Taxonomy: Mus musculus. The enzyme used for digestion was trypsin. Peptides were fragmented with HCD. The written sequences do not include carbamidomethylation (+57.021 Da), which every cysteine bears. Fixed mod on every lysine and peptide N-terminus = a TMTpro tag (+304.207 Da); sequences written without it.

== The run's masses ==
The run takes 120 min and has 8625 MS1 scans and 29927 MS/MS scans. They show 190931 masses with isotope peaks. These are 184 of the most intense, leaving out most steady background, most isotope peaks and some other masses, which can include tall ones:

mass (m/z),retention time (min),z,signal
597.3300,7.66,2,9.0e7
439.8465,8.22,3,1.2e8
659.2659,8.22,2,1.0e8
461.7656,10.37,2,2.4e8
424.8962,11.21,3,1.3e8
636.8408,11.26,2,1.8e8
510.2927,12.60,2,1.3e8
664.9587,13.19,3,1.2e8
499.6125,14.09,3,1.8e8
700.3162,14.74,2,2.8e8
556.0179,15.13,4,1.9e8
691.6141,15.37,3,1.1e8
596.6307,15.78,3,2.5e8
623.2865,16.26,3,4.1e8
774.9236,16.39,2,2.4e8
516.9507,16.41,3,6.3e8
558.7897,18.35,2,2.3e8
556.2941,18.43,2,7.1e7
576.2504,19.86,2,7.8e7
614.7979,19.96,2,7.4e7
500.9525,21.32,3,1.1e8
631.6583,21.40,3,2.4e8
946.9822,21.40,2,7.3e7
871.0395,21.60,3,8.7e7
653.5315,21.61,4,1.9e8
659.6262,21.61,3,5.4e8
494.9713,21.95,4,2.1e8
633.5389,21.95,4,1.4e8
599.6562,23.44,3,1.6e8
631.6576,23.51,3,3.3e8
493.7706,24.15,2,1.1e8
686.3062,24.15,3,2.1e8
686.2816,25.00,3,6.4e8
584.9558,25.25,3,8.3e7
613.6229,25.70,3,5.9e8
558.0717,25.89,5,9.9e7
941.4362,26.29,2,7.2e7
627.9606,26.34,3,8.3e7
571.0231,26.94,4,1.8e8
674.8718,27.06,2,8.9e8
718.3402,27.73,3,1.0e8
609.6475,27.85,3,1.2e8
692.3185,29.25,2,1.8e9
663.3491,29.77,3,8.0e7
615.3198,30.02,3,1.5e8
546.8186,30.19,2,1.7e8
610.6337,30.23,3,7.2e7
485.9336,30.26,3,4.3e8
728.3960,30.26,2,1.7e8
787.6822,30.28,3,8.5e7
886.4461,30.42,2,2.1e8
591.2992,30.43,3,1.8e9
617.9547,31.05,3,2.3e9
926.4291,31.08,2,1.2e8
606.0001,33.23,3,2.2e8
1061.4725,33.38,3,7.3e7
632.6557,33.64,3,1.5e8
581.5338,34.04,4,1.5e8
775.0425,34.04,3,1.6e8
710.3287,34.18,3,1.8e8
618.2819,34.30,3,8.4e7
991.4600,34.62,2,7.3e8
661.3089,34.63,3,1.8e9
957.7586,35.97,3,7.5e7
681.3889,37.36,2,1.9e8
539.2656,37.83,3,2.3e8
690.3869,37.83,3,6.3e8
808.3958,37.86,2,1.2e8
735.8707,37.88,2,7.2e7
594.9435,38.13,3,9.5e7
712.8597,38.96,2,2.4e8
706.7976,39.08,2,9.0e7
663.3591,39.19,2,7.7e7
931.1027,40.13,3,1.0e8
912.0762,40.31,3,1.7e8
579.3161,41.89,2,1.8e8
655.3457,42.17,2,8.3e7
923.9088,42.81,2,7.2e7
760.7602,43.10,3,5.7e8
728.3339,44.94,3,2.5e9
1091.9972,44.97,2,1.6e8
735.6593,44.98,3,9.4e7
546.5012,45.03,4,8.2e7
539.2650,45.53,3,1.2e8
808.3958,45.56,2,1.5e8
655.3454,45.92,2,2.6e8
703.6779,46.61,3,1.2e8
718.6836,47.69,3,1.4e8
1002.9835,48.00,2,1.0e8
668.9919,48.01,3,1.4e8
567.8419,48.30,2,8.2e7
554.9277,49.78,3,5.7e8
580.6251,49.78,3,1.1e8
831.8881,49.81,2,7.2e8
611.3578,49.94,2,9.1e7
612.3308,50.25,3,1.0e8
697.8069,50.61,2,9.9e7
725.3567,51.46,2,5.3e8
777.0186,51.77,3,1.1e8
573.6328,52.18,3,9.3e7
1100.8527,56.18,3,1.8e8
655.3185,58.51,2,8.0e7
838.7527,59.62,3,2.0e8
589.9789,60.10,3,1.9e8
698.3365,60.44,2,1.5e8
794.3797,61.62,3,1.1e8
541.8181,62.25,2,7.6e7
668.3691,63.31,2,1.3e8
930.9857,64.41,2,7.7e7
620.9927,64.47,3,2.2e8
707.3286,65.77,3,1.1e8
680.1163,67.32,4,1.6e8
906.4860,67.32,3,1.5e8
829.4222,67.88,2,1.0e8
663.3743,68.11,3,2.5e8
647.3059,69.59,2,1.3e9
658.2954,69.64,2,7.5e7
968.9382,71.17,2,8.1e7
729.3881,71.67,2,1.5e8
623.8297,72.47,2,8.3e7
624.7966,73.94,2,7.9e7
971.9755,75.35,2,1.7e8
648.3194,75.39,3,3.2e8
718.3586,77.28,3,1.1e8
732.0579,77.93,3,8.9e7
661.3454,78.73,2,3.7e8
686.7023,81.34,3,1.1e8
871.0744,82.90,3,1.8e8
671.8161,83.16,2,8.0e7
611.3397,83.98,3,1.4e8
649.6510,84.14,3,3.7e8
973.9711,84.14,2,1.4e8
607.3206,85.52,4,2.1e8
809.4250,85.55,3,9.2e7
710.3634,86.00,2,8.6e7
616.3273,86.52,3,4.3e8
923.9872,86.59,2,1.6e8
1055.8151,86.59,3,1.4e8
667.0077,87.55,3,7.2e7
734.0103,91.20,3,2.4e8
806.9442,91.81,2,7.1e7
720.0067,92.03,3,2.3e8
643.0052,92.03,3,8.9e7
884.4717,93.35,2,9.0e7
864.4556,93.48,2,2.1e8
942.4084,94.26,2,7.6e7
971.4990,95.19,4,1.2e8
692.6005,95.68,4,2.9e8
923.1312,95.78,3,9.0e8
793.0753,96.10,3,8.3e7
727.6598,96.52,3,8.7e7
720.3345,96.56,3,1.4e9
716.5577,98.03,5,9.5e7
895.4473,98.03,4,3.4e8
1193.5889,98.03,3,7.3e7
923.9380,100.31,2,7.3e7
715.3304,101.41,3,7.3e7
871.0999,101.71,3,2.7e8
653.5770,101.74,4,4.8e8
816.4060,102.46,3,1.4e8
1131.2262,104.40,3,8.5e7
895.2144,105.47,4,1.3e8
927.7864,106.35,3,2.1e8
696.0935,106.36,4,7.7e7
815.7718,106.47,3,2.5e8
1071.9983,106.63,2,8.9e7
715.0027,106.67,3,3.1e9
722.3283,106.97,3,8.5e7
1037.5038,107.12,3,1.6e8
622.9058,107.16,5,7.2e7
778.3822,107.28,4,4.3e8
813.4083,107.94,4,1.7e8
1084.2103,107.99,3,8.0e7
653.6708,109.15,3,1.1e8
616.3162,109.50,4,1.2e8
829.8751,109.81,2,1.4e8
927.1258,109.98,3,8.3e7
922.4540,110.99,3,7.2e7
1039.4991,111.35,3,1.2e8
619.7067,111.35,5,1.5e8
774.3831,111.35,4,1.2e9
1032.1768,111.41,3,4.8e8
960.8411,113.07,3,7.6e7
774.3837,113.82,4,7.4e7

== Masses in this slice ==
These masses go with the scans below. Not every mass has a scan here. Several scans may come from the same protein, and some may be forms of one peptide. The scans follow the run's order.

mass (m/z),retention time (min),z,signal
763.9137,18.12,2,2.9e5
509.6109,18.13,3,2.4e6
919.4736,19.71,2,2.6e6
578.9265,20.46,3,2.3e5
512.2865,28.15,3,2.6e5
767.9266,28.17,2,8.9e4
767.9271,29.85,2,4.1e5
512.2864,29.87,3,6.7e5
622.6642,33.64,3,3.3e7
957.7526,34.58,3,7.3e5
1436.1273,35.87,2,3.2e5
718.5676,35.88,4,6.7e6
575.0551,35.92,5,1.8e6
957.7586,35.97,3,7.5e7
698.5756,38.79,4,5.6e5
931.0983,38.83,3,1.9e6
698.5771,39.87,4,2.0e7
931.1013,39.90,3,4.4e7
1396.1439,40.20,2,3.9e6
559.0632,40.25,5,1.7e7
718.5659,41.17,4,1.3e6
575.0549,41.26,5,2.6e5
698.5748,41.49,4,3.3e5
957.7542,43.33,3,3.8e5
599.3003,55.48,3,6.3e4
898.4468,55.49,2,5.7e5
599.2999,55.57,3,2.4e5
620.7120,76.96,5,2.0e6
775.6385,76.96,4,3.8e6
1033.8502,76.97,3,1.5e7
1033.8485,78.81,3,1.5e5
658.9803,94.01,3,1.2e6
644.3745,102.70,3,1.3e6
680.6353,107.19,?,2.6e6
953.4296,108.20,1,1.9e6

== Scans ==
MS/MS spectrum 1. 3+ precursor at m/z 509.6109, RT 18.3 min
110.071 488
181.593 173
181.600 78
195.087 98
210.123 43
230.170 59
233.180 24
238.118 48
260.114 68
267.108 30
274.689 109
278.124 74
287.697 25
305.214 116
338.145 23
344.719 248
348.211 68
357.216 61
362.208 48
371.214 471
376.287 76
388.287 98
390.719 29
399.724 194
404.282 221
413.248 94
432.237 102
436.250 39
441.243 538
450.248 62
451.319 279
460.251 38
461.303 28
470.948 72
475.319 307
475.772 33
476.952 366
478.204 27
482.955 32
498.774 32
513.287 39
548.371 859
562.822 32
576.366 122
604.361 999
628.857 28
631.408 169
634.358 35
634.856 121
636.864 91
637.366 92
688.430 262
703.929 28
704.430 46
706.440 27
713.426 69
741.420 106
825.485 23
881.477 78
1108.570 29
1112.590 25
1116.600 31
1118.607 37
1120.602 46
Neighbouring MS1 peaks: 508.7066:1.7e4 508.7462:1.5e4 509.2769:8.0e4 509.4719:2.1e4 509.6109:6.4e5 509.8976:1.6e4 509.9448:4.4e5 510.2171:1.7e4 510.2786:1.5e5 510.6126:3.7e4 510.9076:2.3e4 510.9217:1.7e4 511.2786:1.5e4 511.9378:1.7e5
Assigned peaks:
110.071 immonium H
195.087 int HG
267.108 int EH
274.689 y(2)^2+
305.214 cleaved tag
338.145 int AEH
344.719 y(4)-H3PO4^2+
362.208 b(4)-H2O^2+
371.214 b(4)^2+
376.287 a(1)
390.719 b(5)-H2O^2+
399.724 b(5)^2+
404.282 b(1)
413.248 y(5)-H3PO4^2+
441.243 b(6)-H3PO4^2+
451.319 y(1)
475.319 b(2)
476.952 precursor-H3PO4^3+
513.287 y(7)-H3PO4^2+
548.371 y(2)
576.366 a(3)
604.361 b(3)
631.408 y(3)-H3PO4
688.430 y(4)-H3PO4
713.426 a(4)
741.420 b(4)
825.485 y(5)-H3PO4
881.477 b(6)-H3PO4
Peptide candidates:
  VAEHGT[Phospho]PK (very high, 99%)

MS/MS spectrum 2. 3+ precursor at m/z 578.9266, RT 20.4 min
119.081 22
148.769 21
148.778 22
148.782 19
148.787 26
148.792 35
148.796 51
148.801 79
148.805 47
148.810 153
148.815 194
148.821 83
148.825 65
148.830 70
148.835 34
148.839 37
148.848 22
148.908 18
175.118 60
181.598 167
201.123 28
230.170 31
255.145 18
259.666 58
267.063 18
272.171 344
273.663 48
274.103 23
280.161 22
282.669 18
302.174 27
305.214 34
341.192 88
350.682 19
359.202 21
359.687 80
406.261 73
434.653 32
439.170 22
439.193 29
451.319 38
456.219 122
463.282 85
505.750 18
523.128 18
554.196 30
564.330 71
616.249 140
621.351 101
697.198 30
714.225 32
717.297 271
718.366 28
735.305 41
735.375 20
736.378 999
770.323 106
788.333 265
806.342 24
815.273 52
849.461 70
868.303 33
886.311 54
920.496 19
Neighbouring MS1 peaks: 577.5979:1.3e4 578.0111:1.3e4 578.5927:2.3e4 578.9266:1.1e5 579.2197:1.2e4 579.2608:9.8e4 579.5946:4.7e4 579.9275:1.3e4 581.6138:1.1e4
Assigned peaks:
175.118 y(1)
255.145 y(2)-NH3
272.171 y(2)
274.103 int TGD
305.214 cleaved tag
341.192 y(3)-H3PO4
406.261 b(1)
434.653 y(7)-H2O^2+
439.170 y(3)
456.219 y(4)-H3PO4
463.282 b(2)
554.196 y(4)
564.330 b(3)
616.249 y(5)-H3PO4
621.351 b(4)
697.198 y(5)-NH3
714.225 y(5)
717.297 y(6)-H3PO4
718.366 b(5)-H2O
736.378 b(5)
788.333 y(7)-H3PO4
815.273 y(6)
849.461 b(6)
868.303 y(7)-H2O
886.311 y(7)
920.496 b(7)
Peptide candidates:
  TGTGDIATCDS[Phospho]PR (very high, 99%)

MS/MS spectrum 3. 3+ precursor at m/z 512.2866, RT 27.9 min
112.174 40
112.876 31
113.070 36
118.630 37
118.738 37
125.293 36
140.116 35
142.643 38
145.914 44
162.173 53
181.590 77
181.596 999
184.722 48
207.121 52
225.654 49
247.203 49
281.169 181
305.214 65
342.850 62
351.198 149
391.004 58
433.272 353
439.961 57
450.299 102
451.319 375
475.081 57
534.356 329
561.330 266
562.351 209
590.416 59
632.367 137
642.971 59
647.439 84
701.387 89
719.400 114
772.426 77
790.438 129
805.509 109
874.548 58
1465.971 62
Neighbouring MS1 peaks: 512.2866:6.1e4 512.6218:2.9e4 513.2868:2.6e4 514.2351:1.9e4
Assigned peaks:
305.214 cleaved tag
433.272 b(1)
451.319 y(1)
534.356 y(2)-H3PO4
561.330 b(2)
632.367 b(3)
647.439 y(3)-H3PO4
701.387 b(4)-H2O
719.400 b(4)
772.426 b(5)-H2O
790.438 b(5)
805.509 y(5)-H3PO4
Peptide candidates:
  QQASAIT[Phospho]K (very high, 99%)

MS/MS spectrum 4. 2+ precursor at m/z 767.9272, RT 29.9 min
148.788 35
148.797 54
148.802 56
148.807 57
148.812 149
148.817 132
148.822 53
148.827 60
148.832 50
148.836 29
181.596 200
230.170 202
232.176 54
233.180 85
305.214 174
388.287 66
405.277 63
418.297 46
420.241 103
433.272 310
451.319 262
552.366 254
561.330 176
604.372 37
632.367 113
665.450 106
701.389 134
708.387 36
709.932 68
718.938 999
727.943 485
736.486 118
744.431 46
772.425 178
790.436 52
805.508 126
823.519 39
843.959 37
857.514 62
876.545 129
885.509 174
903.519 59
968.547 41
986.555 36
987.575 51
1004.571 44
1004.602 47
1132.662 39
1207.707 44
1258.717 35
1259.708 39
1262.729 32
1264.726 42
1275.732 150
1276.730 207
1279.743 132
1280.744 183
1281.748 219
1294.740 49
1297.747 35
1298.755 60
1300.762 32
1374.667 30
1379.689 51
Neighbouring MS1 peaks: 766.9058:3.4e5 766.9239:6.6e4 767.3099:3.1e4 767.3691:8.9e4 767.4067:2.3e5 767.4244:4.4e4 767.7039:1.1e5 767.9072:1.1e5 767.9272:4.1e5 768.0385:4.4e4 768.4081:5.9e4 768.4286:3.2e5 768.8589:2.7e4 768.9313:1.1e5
The same neutral mass as scan 3, at another charge, but 2 min later. A modification may sit on another residue here, which would move the fragments between the two sites. Shared peaks include scan 3's b(1), b(2), b(3) and y(1).
Assigned peaks:
305.214 cleaved tag
405.277 a(1)
433.272 b(1)
451.319 y(1)
552.366 y(2)
561.330 b(2)
604.372 a(3)
632.367 b(3)
665.450 y(3)
701.389 b(4)-H3PO4
718.938 precursor-H3PO4^2+
736.486 y(4)
772.425 b(5)-H3PO4
805.508 y(5)-H3PO4
876.545 y(6)-H3PO4
885.509 b(6)-H3PO4
986.555 b(7)-H3PO4
1004.602 y(7)-H3PO4
Peptide candidates:
  QQAS[Phospho]AITK (very high, 99%)

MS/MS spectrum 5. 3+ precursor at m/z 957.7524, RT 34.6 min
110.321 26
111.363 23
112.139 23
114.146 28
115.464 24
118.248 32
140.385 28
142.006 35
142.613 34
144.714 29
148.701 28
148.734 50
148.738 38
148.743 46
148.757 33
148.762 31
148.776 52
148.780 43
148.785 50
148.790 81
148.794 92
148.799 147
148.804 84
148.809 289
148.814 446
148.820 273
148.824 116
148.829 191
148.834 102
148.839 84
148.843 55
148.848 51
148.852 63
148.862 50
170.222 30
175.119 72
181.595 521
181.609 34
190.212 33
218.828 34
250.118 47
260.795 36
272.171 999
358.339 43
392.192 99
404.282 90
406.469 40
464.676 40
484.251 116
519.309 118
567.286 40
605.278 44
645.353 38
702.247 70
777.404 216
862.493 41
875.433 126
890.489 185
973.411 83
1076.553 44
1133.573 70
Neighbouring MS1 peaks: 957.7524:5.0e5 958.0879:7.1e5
Assigned peaks:
175.119 y(1)
272.171 y(2)
404.282 b(1)
484.251 y(4)
519.309 b(2)
567.286 y(5)-H3PO4
645.353 b(4)-H2O
702.247 int PPNT[Phospho]PD
777.404 b(5)
862.493 a(6)
875.433 y(8)-H3PO4
890.489 b(6)
973.411 y(8)
1076.553 b(8)
1133.573 b(9)
Peptide candidates:
  VDGSNLEGGSQQGPST[Phospho]PPNT[Phospho]PDPR (low, 60%)
  VDGSNLEGGSQQGPS[Phospho]TPPNT[Phospho]PDPR (very low, 20%)
  VDGSNLEGGS[Phospho]QQGPSTPPNT[Phospho]PDPR (very low, 10%)
The fragments leave the site open.

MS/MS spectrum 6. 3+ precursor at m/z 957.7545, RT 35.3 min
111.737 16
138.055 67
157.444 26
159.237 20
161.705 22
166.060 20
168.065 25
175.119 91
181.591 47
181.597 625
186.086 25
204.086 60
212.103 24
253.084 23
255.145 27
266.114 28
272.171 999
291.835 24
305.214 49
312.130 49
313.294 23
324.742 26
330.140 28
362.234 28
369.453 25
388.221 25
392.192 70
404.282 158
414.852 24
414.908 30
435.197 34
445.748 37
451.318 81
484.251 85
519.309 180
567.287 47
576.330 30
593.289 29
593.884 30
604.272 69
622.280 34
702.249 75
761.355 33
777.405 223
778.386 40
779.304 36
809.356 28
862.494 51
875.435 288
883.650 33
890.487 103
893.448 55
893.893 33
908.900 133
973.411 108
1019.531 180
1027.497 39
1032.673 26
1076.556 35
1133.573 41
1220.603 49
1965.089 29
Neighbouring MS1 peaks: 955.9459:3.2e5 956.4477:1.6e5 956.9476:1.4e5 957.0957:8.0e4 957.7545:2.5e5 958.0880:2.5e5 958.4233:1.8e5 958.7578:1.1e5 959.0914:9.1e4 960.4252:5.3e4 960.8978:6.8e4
Assigned peaks:
175.119 y(1)
186.086 int QG
212.103 int PN
255.145 y(2)-NH3
272.171 y(2)
305.214 cleaved tag
330.140 int GGSQ
404.282 b(1)
484.251 y(4)
519.309 b(2)
567.287 y(5)-H3PO4
576.330 b(3)
702.249 int PPNT[Phospho]PD
777.405 b(5)
778.386 y(7)-H3PO4
779.304 y(6)
862.494 a(6)
875.435 y(8)-H3PO4
890.487 b(6)
973.411 y(8)
1019.531 b(7)
1076.556 b(8)
1133.573 b(9)
1220.603 b(10)
Peptide candidates:
  VDGSNLEGGSQQGPST[Phospho]PPNT[Phospho]PDPR (moderate, 70%)
  VDGSNLEGGSQQGPS[Phospho]TPPNT[Phospho]PDPR (very low, 25%)
The fragments leave the site open.

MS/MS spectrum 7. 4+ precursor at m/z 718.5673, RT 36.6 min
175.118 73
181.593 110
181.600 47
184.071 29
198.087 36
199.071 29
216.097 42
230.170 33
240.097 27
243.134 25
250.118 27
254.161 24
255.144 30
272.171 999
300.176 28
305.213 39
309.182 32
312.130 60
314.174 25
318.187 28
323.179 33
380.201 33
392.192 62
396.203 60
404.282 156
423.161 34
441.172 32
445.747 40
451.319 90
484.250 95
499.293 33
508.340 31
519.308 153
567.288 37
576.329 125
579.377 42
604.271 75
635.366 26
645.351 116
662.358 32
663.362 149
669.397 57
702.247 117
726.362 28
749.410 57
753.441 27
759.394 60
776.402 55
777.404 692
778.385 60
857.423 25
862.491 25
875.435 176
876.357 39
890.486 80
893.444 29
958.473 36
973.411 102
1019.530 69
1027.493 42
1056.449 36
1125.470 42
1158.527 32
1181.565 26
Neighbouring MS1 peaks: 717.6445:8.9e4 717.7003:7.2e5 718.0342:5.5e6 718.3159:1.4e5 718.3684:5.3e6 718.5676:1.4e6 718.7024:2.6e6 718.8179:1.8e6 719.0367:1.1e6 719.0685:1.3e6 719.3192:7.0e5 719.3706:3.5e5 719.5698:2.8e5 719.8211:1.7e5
Assigned peaks:
175.118 y(1)
198.087 int SQ-H2O
216.097 int SQ
243.134 int LE
254.161 y(2)-H2O
255.144 y(2)-NH3
272.171 y(2)
305.213 cleaved tag
404.282 b(1)
484.250 y(4)
519.308 b(2)
567.288 y(5)-H3PO4
576.329 b(3)
635.366 a(4)
645.351 b(4)-H2O
663.362 b(4)
702.247 int PPNT[Phospho]PD
749.410 a(5)
759.394 b(5)-H2O
777.404 b(5)
778.385 y(7)-H3PO4
862.491 a(6)
875.435 y(8)-H3PO4
876.357 y(7)
890.486 b(6)
973.411 y(8)
1019.530 b(7)
1056.449 y(9)-H3PO4
Peptide candidates:
  VDGSNLEGGSQQGPST[Phospho]PPNT[Phospho]PDPR (high, 85%)
  VDGSNLEGGSQQGPS[Phospho]TPPNT[Phospho]PDPR (very low, 10%)
The fragments leave the site open.

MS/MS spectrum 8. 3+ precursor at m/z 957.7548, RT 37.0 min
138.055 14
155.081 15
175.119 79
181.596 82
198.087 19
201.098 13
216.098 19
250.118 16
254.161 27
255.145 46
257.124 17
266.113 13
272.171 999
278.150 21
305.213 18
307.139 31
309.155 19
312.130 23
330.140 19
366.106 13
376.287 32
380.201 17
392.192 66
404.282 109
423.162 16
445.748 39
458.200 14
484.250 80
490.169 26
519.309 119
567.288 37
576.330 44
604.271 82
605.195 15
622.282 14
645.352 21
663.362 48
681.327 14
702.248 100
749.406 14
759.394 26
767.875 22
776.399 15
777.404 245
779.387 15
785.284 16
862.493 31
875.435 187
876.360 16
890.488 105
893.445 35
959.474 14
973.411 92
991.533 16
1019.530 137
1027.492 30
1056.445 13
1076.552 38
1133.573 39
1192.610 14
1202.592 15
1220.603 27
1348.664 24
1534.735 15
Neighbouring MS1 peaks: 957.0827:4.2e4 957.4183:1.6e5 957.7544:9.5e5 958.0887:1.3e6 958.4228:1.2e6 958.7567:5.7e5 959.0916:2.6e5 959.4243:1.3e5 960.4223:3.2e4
The same neutral mass as scan 7, in a different charge state and at about the same time. Shared peaks include scan 7's b(5), b(6), b(7), y(1), y(2), y(4), y(7) and y(8).
Assigned peaks:
155.081 int GP
175.119 y(1)
198.087 int SQ-H2O
216.098 int SQ
254.161 y(2)-H2O
255.145 y(2)-NH3
257.124 int QQ
272.171 y(2)
305.213 cleaved tag
309.155 int PPN
330.140 int GGSQ
366.106 int PST[Phospho]
376.287 a(1)
404.282 b(1)
484.250 y(4)
490.169 int T[Phospho]PPN
519.309 b(2)
567.288 y(5)-H3PO4
576.330 b(3)
605.195 int PNT[Phospho]PD
645.352 b(4)-H2O
663.362 b(4)
681.327 y(6)-H3PO4
702.248 int PPNT[Phospho]PD
749.406 a(5)
759.394 b(5)-H2O
777.404 b(5)
862.493 a(6)
875.435 y(8)-H3PO4
876.360 y(7)
890.488 b(6)
973.411 y(8)
991.533 a(7)
1019.530 b(7)
1056.445 y(9)-H3PO4
1076.552 b(8)
1133.573 b(9)
1192.610 a(10)
1202.592 b(10)-H2O
1220.603 b(10)
1348.664 b(11)
Peptide candidates:
  VDGSNLEGGSQQGPST[Phospho]PPNT[Phospho]PDPR (high, 90%)
  VDGSNLEGGSQQGPS[Phospho]TPPNT[Phospho]PDPR (very low, 5%)
The fragments leave the site open.

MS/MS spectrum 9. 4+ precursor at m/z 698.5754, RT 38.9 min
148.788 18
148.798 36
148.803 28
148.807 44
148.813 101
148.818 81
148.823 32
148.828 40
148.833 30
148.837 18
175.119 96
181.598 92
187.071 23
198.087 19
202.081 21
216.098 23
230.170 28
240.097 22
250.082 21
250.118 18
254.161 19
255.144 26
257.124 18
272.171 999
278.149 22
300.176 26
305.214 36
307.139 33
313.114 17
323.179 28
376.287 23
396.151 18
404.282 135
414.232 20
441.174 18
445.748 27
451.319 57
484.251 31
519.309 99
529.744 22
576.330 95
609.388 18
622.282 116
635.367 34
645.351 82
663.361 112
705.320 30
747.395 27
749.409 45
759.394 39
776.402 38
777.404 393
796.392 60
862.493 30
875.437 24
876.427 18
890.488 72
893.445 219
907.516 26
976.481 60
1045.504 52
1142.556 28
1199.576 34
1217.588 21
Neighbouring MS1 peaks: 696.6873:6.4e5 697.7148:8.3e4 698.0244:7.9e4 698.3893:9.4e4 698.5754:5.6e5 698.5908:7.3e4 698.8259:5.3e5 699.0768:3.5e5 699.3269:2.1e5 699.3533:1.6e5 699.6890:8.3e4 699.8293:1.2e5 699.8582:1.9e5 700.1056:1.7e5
Compared with scan 7, this peptide measures about 79.97 Da lighter. Recurring here: that scan's b(2), b(3), b(4), b(5), b(6), y(1), y(2) and y(4). Shifted by that mass: scan 7's y(7) to 796.392, y(8) to 893.445.
Assigned peaks:
175.119 y(1)
187.071 int EG
198.087 int SQ-H2O
202.081 int SN
216.098 int SQ
254.161 y(2)-H2O
255.144 y(2)-NH3
257.124 int QQ
272.171 y(2)
305.214 cleaved tag
376.287 a(1)
404.282 b(1)
484.251 y(4)
519.309 b(2)
576.330 b(3)
622.282 int PPNTPD
635.367 a(4)
645.351 b(4)-H2O
663.361 b(4)
749.409 a(5)
759.394 b(5)-H2O
777.404 b(5)
796.392 y(7)
862.493 a(6)
875.437 y(8)-H2O
876.427 y(8)-NH3
890.488 b(6)
893.445 y(8)
976.481 y(9)-H3PO4
1217.588 y(12)-H3PO4
Peptide candidates:
  VDGSNLEGGSQQGPST[Phospho]PPNTPDPR (high, 90%)
  VDGSNLEGGSQQGPS[Phospho]TPPNTPDPR (very low, 10%)
The fragments leave the site open.

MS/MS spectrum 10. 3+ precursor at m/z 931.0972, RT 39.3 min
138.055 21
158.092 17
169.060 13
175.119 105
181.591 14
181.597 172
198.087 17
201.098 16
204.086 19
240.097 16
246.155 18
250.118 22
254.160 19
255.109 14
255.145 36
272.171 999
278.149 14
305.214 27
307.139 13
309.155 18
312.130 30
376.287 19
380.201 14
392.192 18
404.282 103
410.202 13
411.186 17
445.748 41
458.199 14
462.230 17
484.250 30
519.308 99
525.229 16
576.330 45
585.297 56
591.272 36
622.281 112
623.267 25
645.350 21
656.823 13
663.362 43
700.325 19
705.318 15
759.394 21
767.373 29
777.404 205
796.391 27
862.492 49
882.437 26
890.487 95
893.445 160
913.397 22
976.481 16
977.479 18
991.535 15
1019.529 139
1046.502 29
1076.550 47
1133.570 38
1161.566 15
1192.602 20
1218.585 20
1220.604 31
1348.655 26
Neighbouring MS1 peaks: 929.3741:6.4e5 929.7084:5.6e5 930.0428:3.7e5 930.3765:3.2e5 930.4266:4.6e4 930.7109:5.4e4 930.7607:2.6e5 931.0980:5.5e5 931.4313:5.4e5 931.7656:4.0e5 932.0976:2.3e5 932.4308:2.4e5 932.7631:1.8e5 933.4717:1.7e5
The same neutral mass as scan 9, at another charge and at about the same time. Recurring here: scan 9's b(4), b(5), b(6), y(1), y(2), y(4), y(7) and y(8).
Assigned peaks:
158.092 y(1)-NH3
175.119 y(1)
254.160 y(2)-H2O
255.145 y(2)-NH3
272.171 y(2)
305.214 cleaved tag
309.155 int PPN
376.287 a(1)
404.282 b(1)
410.202 int PPNT
411.186 int TPDP
484.250 y(4)
519.308 b(2)
525.229 int PNTPD
576.330 b(3)
585.297 y(5)
622.281 int PPNTPD
645.350 b(4)-H2O
663.362 b(4)
759.394 b(5)-H2O
777.404 b(5)
796.391 y(7)
862.492 a(6)
890.487 b(6)
893.445 y(8)
976.481 y(9)-H3PO4
977.479 y(9)-H3PO4 iso1
991.535 a(7)
1019.529 b(7)
1076.550 b(8)
1133.570 b(9)
1192.602 a(10)
1220.604 b(10)
1348.655 b(11)
Peptide candidates:
  VDGSNLEGGSQQGPST[Phospho]PPNTPDPR (high, 85%)
  VDGSNLEGGSQQGPS[Phospho]TPPNTPDPR (very low, 10%)
The fragments leave the site open.

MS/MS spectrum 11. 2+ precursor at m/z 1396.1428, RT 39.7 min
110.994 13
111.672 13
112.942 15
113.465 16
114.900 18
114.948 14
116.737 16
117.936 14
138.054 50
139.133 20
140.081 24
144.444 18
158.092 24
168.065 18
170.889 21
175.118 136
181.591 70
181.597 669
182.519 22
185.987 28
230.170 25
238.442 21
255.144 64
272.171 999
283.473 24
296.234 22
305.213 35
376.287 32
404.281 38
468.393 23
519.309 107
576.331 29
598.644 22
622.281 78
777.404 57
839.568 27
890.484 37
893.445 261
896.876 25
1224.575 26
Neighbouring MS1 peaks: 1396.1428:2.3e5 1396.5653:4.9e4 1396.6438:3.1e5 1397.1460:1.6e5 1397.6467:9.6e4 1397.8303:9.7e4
Same neutral mass as scan 10, at another charge and at about the same time. The peaks in common include that scan's b(1), b(2), b(3), b(5), b(6), y(1), y(2) and y(8).
Assigned peaks:
158.092 y(1)-NH3
175.118 y(1)
255.144 y(2)-NH3
272.171 y(2)
305.213 cleaved tag
376.287 a(1)
404.281 b(1)
519.309 b(2)
576.331 b(3)
622.281 int PPNTPD
777.404 b(5)
890.484 b(6)
893.445 y(8)
Peptide candidates:
  VDGSNLEGGSQQGPST[Phospho]PPNTPDPR (low, 55%)
  VDGSNLEGGS[Phospho]QQGPSTPPNTPDPR (very low, 15%)
  VDGSNLEGGSQQGPS[Phospho]TPPNTPDPR (very low, 15%)
The fragments leave the site open.

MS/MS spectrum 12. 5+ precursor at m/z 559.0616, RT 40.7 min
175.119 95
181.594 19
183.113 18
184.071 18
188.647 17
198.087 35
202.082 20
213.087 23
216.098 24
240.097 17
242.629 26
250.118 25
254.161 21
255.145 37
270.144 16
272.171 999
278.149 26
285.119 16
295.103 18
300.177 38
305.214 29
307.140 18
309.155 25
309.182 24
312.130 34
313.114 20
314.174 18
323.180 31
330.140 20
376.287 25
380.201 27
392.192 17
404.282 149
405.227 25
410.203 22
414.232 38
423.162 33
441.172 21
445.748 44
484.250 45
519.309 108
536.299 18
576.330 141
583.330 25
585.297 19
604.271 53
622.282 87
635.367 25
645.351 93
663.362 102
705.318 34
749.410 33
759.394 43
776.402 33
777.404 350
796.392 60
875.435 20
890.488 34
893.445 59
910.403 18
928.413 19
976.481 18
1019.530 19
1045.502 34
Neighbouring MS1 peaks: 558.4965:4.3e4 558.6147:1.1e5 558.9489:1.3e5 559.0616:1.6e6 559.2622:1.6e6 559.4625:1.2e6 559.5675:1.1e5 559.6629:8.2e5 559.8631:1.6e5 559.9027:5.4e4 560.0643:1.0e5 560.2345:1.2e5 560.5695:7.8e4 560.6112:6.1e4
The same neutral mass as scan 9, in a different charge state, but 2 min later. Recurring here: scan 9's b(4), b(5), b(6), y(1), y(2), y(4), y(7) and y(8).
Assigned peaks:
175.119 y(1)
184.071 int SN-H2O
198.087 int SQ-H2O
202.082 int SN
213.087 int PD
216.098 int SQ
242.629 y(4)^2+
254.161 y(2)-H2O
255.145 y(2)-NH3
272.171 y(2)
305.214 cleaved tag
309.155 int PPN
330.140 int GGSQ
376.287 a(1)
404.282 b(1)
410.203 int PPNT
484.250 y(4)
519.309 b(2)
576.330 b(3)
585.297 y(5)
622.282 int PPNTPD
635.367 a(4)
645.351 b(4)-H2O
663.362 b(4)
749.410 a(5)
759.394 b(5)-H2O
777.404 b(5)
796.392 y(7)
875.435 y(8)-H2O
890.488 b(6)
893.445 y(8)
976.481 y(9)-H3PO4
1019.530 b(7)
Peptide candidates:
  VDGSNLEGGSQQGPST[Phospho]PPNTPDPR (moderate, 80%)
  VDGSNLEGGSQQGPS[Phospho]TPPNTPDPR (very low, 15%)
The fragments leave the site open.

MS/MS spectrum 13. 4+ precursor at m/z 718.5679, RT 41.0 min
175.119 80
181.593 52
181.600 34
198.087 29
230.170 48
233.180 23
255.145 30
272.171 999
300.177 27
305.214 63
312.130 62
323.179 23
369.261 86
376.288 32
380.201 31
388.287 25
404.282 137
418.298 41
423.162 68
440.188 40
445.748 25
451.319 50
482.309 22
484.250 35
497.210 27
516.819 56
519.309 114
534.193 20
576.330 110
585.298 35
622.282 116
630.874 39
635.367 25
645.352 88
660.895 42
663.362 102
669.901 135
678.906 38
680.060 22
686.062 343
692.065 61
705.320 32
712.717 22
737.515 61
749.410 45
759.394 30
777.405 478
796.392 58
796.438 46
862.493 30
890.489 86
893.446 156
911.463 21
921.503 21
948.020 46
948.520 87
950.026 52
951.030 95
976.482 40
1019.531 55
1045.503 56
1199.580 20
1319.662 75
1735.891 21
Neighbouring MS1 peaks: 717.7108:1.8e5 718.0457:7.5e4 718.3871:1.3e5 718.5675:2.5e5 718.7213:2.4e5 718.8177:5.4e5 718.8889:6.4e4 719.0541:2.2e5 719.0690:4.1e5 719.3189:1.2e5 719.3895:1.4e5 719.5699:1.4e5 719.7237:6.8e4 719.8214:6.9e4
The same neutral mass as scan 8, in a different charge state, but 4 min later. A modification may sit on another residue here, which would move the fragments between the two sites. Recurring here: scan 8's b(3), b(4), b(5), b(6), b(7), y(1), y(2) and y(4).
Assigned peaks:
175.119 y(1)
255.145 y(2)-NH3
272.171 y(2)
305.214 cleaved tag
376.288 a(1)
404.282 b(1)
484.250 y(4)
519.309 b(2)
576.330 b(3)
585.298 y(5)
622.282 int PPNTPD
635.367 a(4)
645.352 b(4)-H2O
663.362 b(4)
749.410 a(5)
759.394 b(5)-H2O
777.405 b(5)
796.392 y(7)
862.493 a(6)
890.489 b(6)
893.446 y(8)
976.482 y(9)-H3PO4
1019.531 b(7)
Peptide candidates:
  VDGSNLEGGSQQGPS[Phospho]T[Phospho]PPNTPDPR (moderate, 65%)
  VDGSNLEGGS[Phospho]QQGPST[Phospho]PPNTPDPR (very low, 30%)
The fragments leave the site open.

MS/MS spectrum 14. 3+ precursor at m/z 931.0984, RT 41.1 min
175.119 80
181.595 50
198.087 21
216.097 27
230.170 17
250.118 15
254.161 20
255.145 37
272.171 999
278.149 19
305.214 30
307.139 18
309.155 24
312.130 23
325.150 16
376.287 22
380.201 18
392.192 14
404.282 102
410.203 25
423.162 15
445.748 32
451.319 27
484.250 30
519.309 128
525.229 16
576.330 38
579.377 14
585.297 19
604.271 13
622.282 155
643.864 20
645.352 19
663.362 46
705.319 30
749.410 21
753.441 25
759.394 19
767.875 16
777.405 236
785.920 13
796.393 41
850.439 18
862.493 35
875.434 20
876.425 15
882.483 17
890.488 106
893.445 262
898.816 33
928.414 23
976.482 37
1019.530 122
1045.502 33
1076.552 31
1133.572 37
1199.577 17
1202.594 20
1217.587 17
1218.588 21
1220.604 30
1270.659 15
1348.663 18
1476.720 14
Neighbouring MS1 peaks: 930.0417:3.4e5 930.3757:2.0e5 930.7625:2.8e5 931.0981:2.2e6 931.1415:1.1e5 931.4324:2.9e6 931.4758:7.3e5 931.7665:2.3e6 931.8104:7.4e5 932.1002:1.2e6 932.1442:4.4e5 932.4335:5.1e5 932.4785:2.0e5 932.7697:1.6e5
The same neutral mass as scan 9, at another charge, but 2 min later. Recurring here: scan 9's b(4), b(5), b(6), y(1), y(2), y(4), y(7) and y(8).
Assigned peaks:
175.119 y(1)
198.087 int SQ-H2O
216.097 int SQ
254.161 y(2)-H2O
255.145 y(2)-NH3
272.171 y(2)
305.214 cleaved tag
309.155 int PPN
376.287 a(1)
404.282 b(1)
410.203 int PPNT
484.250 y(4)
519.309 b(2)
525.229 int PNTPD
576.330 b(3)
585.297 y(5)
622.282 int PPNTPD
645.352 b(4)-H2O
663.362 b(4)
749.410 a(5)
759.394 b(5)-H2O
777.405 b(5)
796.393 y(7)
862.493 a(6)
875.434 y(8)-H2O
876.425 y(8)-NH3
890.488 b(6)
893.445 y(8)
976.482 y(9)-H3PO4
1019.530 b(7)
1076.552 b(8)
1133.572 b(9)
1202.594 b(10)-H2O
1217.587 y(12)-H3PO4
1218.588 y(12)-H3PO4 iso1
1220.604 b(10)
1348.663 b(11)
1476.720 b(12)
Peptide candidates:
  VDGSNLEGGSQQGPST[Phospho]PPNTPDPR (high, 85%)
  VDGSNLEGGSQQGPS[Phospho]TPPNTPDPR (very low, 10%)
The fragments leave the site open.

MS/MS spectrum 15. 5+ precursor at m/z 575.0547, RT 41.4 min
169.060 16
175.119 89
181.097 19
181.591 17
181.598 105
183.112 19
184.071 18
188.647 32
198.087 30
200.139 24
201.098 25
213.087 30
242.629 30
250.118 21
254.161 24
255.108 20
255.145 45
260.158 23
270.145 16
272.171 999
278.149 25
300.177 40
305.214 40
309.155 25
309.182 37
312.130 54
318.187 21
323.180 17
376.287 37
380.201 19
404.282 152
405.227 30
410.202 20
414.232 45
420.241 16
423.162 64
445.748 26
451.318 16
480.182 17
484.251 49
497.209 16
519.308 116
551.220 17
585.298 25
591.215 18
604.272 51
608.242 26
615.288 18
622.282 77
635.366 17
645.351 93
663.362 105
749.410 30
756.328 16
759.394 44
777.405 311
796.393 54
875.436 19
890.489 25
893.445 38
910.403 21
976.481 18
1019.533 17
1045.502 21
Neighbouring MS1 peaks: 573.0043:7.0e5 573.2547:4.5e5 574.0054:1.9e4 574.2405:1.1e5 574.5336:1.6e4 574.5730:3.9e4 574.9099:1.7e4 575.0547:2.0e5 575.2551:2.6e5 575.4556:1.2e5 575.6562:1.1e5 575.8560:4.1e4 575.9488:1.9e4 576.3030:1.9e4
Assigned peaks:
175.119 y(1)
213.087 int PD
242.629 y(4)^2+
254.161 y(2)-H2O
255.145 y(2)-NH3
272.171 y(2)
305.214 cleaved tag
309.155 int PPN
376.287 a(1)
404.282 b(1)
410.202 int PPNT
484.251 y(4)
519.308 b(2)
585.298 y(5)
622.282 int PPNTPD
635.366 a(4)
645.351 b(4)-H2O
663.362 b(4)
749.410 a(5)
759.394 b(5)-H2O
777.405 b(5)
796.393 y(7)
875.436 y(8)-H2O
890.489 b(6)
893.445 y(8)
976.481 y(9)-H3PO4
1019.533 b(7)
Peptide candidates:
  VDGSNLEGGSQQGPS[Phospho]T[Phospho]PPNTPDPR (low, 50%)
  VDGSNLEGGS[Phospho]QQGPST[Phospho]PPNTPDPR (low, 40%)
  VDGSNLEGGS[Phospho]QQGPS[Phospho]TPPNTPDPR (very low, 5%)
The fragments leave the site open.

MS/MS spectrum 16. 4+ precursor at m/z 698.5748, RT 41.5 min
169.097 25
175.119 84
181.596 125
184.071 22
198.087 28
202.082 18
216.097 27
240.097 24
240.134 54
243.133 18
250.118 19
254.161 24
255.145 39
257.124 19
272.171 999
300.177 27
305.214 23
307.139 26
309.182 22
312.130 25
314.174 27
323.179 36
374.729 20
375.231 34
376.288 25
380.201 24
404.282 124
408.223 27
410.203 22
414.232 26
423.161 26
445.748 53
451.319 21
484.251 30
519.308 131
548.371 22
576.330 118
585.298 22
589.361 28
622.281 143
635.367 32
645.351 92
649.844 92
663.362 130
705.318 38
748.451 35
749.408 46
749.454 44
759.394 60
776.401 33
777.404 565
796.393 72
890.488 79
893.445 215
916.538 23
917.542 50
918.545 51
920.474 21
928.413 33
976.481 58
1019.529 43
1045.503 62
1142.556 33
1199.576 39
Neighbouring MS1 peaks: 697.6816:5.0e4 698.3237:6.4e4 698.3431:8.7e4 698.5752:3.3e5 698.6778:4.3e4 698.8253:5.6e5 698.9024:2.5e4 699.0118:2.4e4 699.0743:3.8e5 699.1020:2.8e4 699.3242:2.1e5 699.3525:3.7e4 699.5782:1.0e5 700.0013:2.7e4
Same neutral mass as scan 10, at another charge, but 2 min later. Shared peaks include that scan's b(6), b(7), y(1), y(2), y(4), y(5), y(7) and y(8).
Assigned peaks:
175.119 y(1)
184.071 int SN-H2O
198.087 int SQ-H2O
202.082 int SN
216.097 int SQ
243.133 int LE
254.161 y(2)-H2O
255.145 y(2)-NH3
257.124 int QQ
272.171 y(2)
305.214 cleaved tag
376.288 a(1)
404.282 b(1)
410.203 int PPNT
484.251 y(4)
519.308 b(2)
576.330 b(3)
585.298 y(5)
622.281 int PPNTPD
635.367 a(4)
645.351 b(4)-H2O
663.362 b(4)
749.408 a(5)
759.394 b(5)-H2O
777.404 b(5)
796.393 y(7)
890.488 b(6)
893.445 y(8)
976.481 y(9)-H3PO4
1019.529 b(7)
Peptide candidates:
  VDGSNLEGGSQQGPST[Phospho]PPNTPDPR (high, 90%)
  VDGSNLEGGSQQGPS[Phospho]TPPNTPDPR (very low, 5%)
The fragments leave the site open.

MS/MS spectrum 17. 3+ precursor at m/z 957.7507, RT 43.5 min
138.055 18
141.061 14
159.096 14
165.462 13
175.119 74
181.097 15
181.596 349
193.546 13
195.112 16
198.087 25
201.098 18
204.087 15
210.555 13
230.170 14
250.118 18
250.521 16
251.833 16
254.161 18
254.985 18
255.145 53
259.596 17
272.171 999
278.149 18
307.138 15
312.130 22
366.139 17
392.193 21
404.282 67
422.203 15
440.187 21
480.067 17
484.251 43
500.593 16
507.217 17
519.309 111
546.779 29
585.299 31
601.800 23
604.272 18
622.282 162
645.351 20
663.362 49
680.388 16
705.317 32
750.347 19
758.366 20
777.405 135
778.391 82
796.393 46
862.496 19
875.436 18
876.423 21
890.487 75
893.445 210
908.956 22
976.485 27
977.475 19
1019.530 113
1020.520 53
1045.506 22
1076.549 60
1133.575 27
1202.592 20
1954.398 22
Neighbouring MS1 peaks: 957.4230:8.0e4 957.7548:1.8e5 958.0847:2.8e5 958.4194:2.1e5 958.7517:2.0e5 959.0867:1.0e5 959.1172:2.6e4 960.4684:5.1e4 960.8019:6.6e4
Same neutral mass as scan 7, at another charge, but 7 min later. A modification may sit on another residue here, which would move the fragments between the two sites. Shared peaks include scan 7's b(2), b(4), b(5), b(6), b(7), y(1), y(2) and y(4).
Assigned peaks:
175.119 y(1)
195.112 int PP
254.161 y(2)-H2O
255.145 y(2)-NH3
272.171 y(2)
404.282 b(1)
484.251 y(4)
519.309 b(2)
585.299 y(5)
622.282 int PPNTPD
645.351 b(4)-H2O
663.362 b(4)
777.405 b(5)
796.393 y(7)
862.496 a(6)
875.436 y(8)-H2O
876.423 y(8)-NH3
890.487 b(6)
893.445 y(8)
976.485 y(9)-H3PO4
1019.530 b(7)
1076.549 b(8)
1133.575 b(9)
1202.592 b(10)-H3PO4
Peptide candidates:
  VDGSNLEGGS[Phospho]QQGPST[Phospho]PPNTPDPR (high, 85%)
  VDGSNLEGGS[Phospho]QQGPS[Phospho]TPPNTPDPR (very low, 10%)
The fragments leave the site open.

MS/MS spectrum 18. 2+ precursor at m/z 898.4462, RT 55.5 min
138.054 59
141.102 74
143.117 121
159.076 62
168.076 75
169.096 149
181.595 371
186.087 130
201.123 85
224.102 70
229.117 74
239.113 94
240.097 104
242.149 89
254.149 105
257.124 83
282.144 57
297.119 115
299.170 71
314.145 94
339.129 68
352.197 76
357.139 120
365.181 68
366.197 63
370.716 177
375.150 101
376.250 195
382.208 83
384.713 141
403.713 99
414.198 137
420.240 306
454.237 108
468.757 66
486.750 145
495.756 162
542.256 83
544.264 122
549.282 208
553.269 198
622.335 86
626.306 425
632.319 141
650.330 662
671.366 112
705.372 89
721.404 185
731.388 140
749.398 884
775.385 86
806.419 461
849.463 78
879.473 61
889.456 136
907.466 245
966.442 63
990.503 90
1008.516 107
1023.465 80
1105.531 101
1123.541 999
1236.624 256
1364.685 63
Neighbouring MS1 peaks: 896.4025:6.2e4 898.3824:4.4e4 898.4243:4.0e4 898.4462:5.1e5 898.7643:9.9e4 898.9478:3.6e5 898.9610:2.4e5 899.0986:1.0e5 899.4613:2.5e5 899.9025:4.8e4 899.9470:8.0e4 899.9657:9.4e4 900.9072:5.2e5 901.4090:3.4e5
Assigned peaks:
159.076 int GT
186.087 int QG
201.123 int TV
229.117 y(2)-H2O
242.149 int LQ
257.124 int QQ
299.170 int QGI
314.145 int QQG
375.150 int GTTD
414.198 y(4)-H2O
420.240 b(1)
542.256 y(5)-H2O
549.282 b(2)
622.335 a(3)
632.319 b(3)-H2O
650.330 b(3)
721.404 a(4)
731.388 b(4)-H2O
749.398 b(4)
806.419 b(5)
879.473 a(6)
907.466 b(6)
990.503 b(7)-H2O
1008.516 b(7)
1105.531 b(8)-H2O
1123.541 b(8)
1236.624 b(9)
1364.685 b(10)
Peptide candidates:
  DETVGTTDLQQGID (very high, 99%)

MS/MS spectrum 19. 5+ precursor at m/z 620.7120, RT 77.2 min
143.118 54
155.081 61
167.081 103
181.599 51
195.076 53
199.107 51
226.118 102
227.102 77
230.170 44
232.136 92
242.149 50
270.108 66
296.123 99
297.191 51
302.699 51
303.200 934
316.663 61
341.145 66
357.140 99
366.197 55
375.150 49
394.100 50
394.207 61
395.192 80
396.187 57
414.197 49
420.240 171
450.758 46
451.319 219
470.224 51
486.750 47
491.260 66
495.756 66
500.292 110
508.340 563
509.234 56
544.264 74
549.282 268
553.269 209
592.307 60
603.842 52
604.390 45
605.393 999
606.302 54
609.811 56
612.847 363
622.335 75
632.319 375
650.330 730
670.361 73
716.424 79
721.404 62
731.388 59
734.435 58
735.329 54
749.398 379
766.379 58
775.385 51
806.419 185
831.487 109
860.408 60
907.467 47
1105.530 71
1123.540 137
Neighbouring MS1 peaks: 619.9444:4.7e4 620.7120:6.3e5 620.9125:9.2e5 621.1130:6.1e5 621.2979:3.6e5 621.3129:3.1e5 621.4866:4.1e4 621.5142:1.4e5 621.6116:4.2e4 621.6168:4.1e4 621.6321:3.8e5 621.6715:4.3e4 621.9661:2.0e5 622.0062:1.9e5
Relative to scan 18, this peptide measures about 1303.65 Da heavier. Shared peaks include scan 18's b(1), b(2), b(3), b(4), b(5), b(6) and b(8).
Assigned peaks:
155.081 int PG
199.107 int PE-CO
226.118 int PGA
227.102 int PE
242.149 int LQ
270.108 int DPG
303.200 y(3)^2+
341.145 int DPGA
375.150 int GTTD
394.100 int S[Phospho]PE
414.197 int QGID
420.240 b(1)
450.758 y(6)-H3PO4^2+
451.319 y(1)
500.292 y(7)-H3PO4^2+
508.340 y(2)
549.282 b(2)
605.393 y(3)
612.847 y(10)-H3PO4^2+
622.335 a(3)
632.319 b(3)-H2O
650.330 b(3)
670.361 y(11)-H3PO4^2+
716.424 y(4)-H2O
721.404 a(4)
731.388 b(4)-H2O
734.435 y(4)
749.398 b(4)
806.419 b(5)
831.487 y(5)
907.467 b(6)
1105.530 b(8)-H2O
1123.540 b(8)
Peptide candidates:
  DETVGTTDLQQGIDPGAVS[Phospho]PEPGK (very high, 99%)

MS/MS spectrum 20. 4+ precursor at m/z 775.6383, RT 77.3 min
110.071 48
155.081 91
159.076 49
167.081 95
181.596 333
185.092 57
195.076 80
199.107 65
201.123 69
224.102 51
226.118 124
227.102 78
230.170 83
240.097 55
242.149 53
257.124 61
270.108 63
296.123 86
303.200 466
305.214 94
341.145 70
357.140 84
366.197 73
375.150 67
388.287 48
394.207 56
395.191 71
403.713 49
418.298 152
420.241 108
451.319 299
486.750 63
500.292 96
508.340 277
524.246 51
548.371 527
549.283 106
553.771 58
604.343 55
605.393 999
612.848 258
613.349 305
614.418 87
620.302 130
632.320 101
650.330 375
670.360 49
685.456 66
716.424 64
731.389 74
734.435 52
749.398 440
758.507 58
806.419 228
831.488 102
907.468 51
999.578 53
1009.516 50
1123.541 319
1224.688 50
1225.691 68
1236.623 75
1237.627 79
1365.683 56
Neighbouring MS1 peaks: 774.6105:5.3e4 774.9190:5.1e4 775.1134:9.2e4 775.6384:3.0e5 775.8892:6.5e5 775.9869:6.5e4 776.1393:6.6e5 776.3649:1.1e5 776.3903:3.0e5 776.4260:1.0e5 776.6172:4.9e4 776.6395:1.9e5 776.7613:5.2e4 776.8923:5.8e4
Same neutral mass as scan 19, in a different charge state and at about the same time. The peaks in common include that scan's b(6), b(8), y(1), y(2), y(3), y(3)^2+, y(4) and y(5).
Assigned peaks:
155.081 int PG
159.076 int GT
199.107 int PE-CO
201.123 int TV
226.118 int PGA
227.102 int PE
242.149 int LQ
257.124 int QQ
270.108 int DPG
303.200 y(3)^2+
305.214 cleaved tag
341.145 int DPGA
375.150 int GTTD
420.241 b(1)
451.319 y(1)
500.292 y(7)-H3PO4^2+
508.340 y(2)
549.283 b(2)
605.393 y(3)
612.848 y(10)-H3PO4^2+
613.349 y(10)-H3PO4^2+ iso1
632.320 b(3)-H2O
650.330 b(3)
670.360 y(11)-H3PO4^2+
716.424 y(4)-H2O
731.389 b(4)-H2O
734.435 y(4)
749.398 b(4)
806.419 b(5)
831.488 y(5)
907.468 b(6)
999.578 y(7)-H3PO4
1123.541 b(8)
1224.688 y(10)-H3PO4
1225.691 y(10)-H3PO4 iso1
1236.623 b(9)
1237.627 b(9) iso1
Peptide candidates:
  DETVGTTDLQQGIDPGAVS[Phospho]PEPGK (very high, 99%)

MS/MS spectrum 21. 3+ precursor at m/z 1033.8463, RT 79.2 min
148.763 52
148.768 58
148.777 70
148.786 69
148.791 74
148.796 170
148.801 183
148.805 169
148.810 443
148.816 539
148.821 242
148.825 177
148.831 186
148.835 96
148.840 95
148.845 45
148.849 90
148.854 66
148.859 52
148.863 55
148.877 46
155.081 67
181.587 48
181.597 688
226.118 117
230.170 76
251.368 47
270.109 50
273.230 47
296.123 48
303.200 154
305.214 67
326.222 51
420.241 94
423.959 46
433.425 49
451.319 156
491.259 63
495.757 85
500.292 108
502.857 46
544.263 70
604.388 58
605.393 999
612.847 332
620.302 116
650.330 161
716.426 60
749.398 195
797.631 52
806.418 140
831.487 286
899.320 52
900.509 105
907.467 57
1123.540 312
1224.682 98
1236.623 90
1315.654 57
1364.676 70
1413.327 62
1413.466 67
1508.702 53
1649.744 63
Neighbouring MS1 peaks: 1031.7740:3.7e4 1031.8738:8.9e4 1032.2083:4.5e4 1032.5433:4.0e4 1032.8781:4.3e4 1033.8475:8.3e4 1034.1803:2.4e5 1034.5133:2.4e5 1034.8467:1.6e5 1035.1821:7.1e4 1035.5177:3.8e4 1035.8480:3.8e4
Same neutral mass as scan 19, in a different charge state, but 2 min later. Shared peaks include scan 19's b(4), b(5), b(6), b(8), y(1), y(3), y(3)^2+ and y(5).
Assigned peaks:
226.118 int PGA
270.109 int DPG
303.200 y(3)^2+
305.214 cleaved tag
420.241 b(1)
451.319 y(1)
500.292 y(7)-H3PO4^2+
605.393 y(3)
612.847 y(10)-H3PO4^2+
650.330 b(3)
716.426 y(4)-H2O
749.398 b(4)
806.418 b(5)
831.487 y(5)
900.509 y(6)-H3PO4
907.467 b(6)
1123.540 b(8)
1224.682 y(10)-H3PO4
1236.623 b(9)
1364.676 b(10)
Peptide candidates:
  DETVGTTDLQQGIDPGAVS[Phospho]PEPGK (very high, 99%)

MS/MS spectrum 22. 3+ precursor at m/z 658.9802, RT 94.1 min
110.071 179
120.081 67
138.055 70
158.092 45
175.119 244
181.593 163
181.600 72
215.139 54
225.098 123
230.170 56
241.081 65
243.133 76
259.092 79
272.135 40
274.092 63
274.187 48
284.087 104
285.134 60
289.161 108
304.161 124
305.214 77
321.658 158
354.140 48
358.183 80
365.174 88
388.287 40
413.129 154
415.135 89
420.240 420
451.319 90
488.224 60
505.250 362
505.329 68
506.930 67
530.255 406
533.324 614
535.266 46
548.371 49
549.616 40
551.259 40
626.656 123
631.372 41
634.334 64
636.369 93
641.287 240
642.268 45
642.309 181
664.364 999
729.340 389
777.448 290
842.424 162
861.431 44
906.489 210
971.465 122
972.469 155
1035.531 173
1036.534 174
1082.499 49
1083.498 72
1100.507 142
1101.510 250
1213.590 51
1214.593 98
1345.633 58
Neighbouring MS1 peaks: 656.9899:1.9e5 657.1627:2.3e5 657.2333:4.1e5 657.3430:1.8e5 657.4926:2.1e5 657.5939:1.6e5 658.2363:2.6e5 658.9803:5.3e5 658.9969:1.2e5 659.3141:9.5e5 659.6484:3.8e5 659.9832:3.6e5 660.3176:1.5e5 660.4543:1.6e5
Assigned peaks:
110.071 immonium H
120.081 immonium F
158.092 y(1)-NH3
175.119 y(1)
215.139 int IE-CO
225.098 int SH
241.081 int EE-H2O
243.133 int IE
259.092 int EE
272.135 y(2)-NH3
285.134 int HF
289.161 y(2)
305.214 cleaved tag
321.658 y(5)-H3PO4^2+
358.183 y(3)-H3PO4
365.174 y(6)-H3PO4^2+
420.240 b(1)
505.250 y(4)-H3PO4
505.329 a(2)
533.324 b(2)
636.369 a(3)
642.309 y(5)-H3PO4
664.364 b(3)
729.340 y(6)-H3PO4
777.448 b(4)
842.424 y(7)-H3PO4
906.489 b(5)
971.465 y(8)-H3PO4
1035.531 b(6)
1036.534 b(6) iso1
1100.507 y(9)-H3PO4
1213.590 y(10)-H3PO4
Peptide candidates:
  DIMIEELSHFS[Phospho]NR (very high, 99%)

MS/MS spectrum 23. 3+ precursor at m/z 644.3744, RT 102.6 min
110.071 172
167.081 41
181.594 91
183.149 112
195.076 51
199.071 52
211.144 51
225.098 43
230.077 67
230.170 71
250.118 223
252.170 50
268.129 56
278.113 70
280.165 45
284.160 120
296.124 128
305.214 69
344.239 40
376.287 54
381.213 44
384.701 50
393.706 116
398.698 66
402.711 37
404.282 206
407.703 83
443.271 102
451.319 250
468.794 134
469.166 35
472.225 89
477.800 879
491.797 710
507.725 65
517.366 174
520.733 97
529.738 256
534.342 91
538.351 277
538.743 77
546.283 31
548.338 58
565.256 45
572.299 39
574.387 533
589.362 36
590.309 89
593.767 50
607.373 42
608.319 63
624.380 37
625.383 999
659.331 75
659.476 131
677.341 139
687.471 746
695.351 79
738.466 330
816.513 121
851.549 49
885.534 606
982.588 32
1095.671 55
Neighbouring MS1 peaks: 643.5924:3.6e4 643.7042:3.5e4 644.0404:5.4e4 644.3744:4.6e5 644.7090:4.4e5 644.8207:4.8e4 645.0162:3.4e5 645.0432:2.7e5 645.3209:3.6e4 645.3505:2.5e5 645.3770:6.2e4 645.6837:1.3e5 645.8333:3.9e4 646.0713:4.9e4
Assigned peaks:
183.149 int PL-CO
211.144 int PL
305.214 cleaved tag
376.287 a(1)
404.282 b(1)
451.319 y(1)
517.366 b(2)
538.351 y(2)
574.387 b(3)
607.373 y(3)-H2O
625.383 y(3)
659.476 a(4)
687.471 b(4)
738.466 y(4)
816.513 b(5)
851.549 y(5)
885.534 b(6)-H3PO4
982.588 b(7)-H3PO4
1095.671 b(8)-H3PO4
Peptide candidates:
  VLGLES[Phospho]PLISSK (very high, 99%)

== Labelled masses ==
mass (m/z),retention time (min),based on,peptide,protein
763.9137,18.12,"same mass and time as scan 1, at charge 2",VAEHGT[Phospho]PK,Arhgef12
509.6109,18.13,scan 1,VAEHGT[Phospho]PK,Arhgef12
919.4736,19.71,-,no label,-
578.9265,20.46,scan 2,TGTGDIATCDS[Phospho]PR,Arhgef12
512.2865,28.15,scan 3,QQASAIT[Phospho]K,Myoz2
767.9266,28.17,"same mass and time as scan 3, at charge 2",QQASAIT[Phospho]K,Myoz2
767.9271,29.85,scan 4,QQAS[Phospho]AITK,Myoz2
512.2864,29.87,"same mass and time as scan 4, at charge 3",QQAS[Phospho]AITK,Myoz2
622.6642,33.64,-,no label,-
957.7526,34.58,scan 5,VDGSNLEGGSQQGPST[Phospho]PPNT[Phospho]PDPR (site uncertain),Myoz2
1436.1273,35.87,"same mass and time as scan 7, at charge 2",VDGSNLEGGSQQGPST[Phospho]PPNT[Phospho]PDPR (site uncertain),Myoz2
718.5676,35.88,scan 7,VDGSNLEGGSQQGPST[Phospho]PPNT[Phospho]PDPR (site uncertain),Myoz2
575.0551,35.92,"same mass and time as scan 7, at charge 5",VDGSNLEGGSQQGPST[Phospho]PPNT[Phospho]PDPR (site uncertain),Myoz2
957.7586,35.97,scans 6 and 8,VDGSNLEGGSQQGPST[Phospho]PPNT[Phospho]PDPR (site uncertain),Myoz2
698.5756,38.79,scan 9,VDGSNLEGGSQQGPST[Phospho]PPNTPDPR (site uncertain),Myoz2
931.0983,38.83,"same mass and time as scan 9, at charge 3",VDGSNLEGGSQQGPST[Phospho]PPNTPDPR (site uncertain),Myoz2
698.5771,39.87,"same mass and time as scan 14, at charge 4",VDGSNLEGGSQQGPST[Phospho]PPNTPDPR (site uncertain),Myoz2
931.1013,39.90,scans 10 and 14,VDGSNLEGGSQQGPST[Phospho]PPNTPDPR (site uncertain),Myoz2
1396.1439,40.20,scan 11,VDGSNLEGGSQQGPST[Phospho]PPNTPDPR (site uncertain),Myoz2
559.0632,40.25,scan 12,VDGSNLEGGSQQGPST[Phospho]PPNTPDPR (site uncertain),Myoz2
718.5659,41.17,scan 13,VDGSNLEGGSQQGPS[Phospho]T[Phospho]PPNTPDPR (site uncertain),Myoz2
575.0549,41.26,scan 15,VDGSNLEGGSQQGPS[Phospho]T[Phospho]PPNTPDPR (site uncertain),Myoz2
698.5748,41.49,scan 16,VDGSNLEGGSQQGPST[Phospho]PPNTPDPR (site uncertain),Myoz2
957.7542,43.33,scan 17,VDGSNLEGGS[Phospho]QQGPST[Phospho]PPNTPDPR (site uncertain),Myoz2
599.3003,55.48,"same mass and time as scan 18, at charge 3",DETVGTTDLQQGID,Mylk3
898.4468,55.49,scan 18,DETVGTTDLQQGID,Mylk3
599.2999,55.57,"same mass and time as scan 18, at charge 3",DETVGTTDLQQGID,Mylk3
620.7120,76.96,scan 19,DETVGTTDLQQGIDPGAVS[Phospho]PEPGK,Mylk3
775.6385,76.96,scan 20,DETVGTTDLQQGIDPGAVS[Phospho]PEPGK,Mylk3
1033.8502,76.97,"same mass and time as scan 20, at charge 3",DETVGTTDLQQGIDPGAVS[Phospho]PEPGK,Mylk3
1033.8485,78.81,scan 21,DETVGTTDLQQGIDPGAVS[Phospho]PEPGK,Mylk3
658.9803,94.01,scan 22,DIMIEELSHFS[Phospho]NR,Myoz2
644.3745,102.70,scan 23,VLGLES[Phospho]PLISSK,Arhgef12
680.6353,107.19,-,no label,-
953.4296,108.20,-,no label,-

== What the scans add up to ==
- Scans 1, 2 and 23: 3 peptides of Rho guanine nucleotide exchange factor 12 (Arhgef12, Q8R4H2). These scans cover residues 731-738, 1180-1191 and 1317-1329 of its 1543 residues.
- Scans 3, 4, 5, 6, 7, 8, 9, 10, 11, 12, 13, 14, 15, 16, 17 and 22: 3 peptides of Myozenin-2 (Myoz2, Q9JJW5). These scans cover residues 13-20, 41-53 and 92-115 of its 264 residues.
- Scans 18, 19, 20 and 21: 2 peptides of Myosin light chain kinase 3 (Mylk3, Q3UIZ8). These scans cover residues 414-437 of its 795 residues.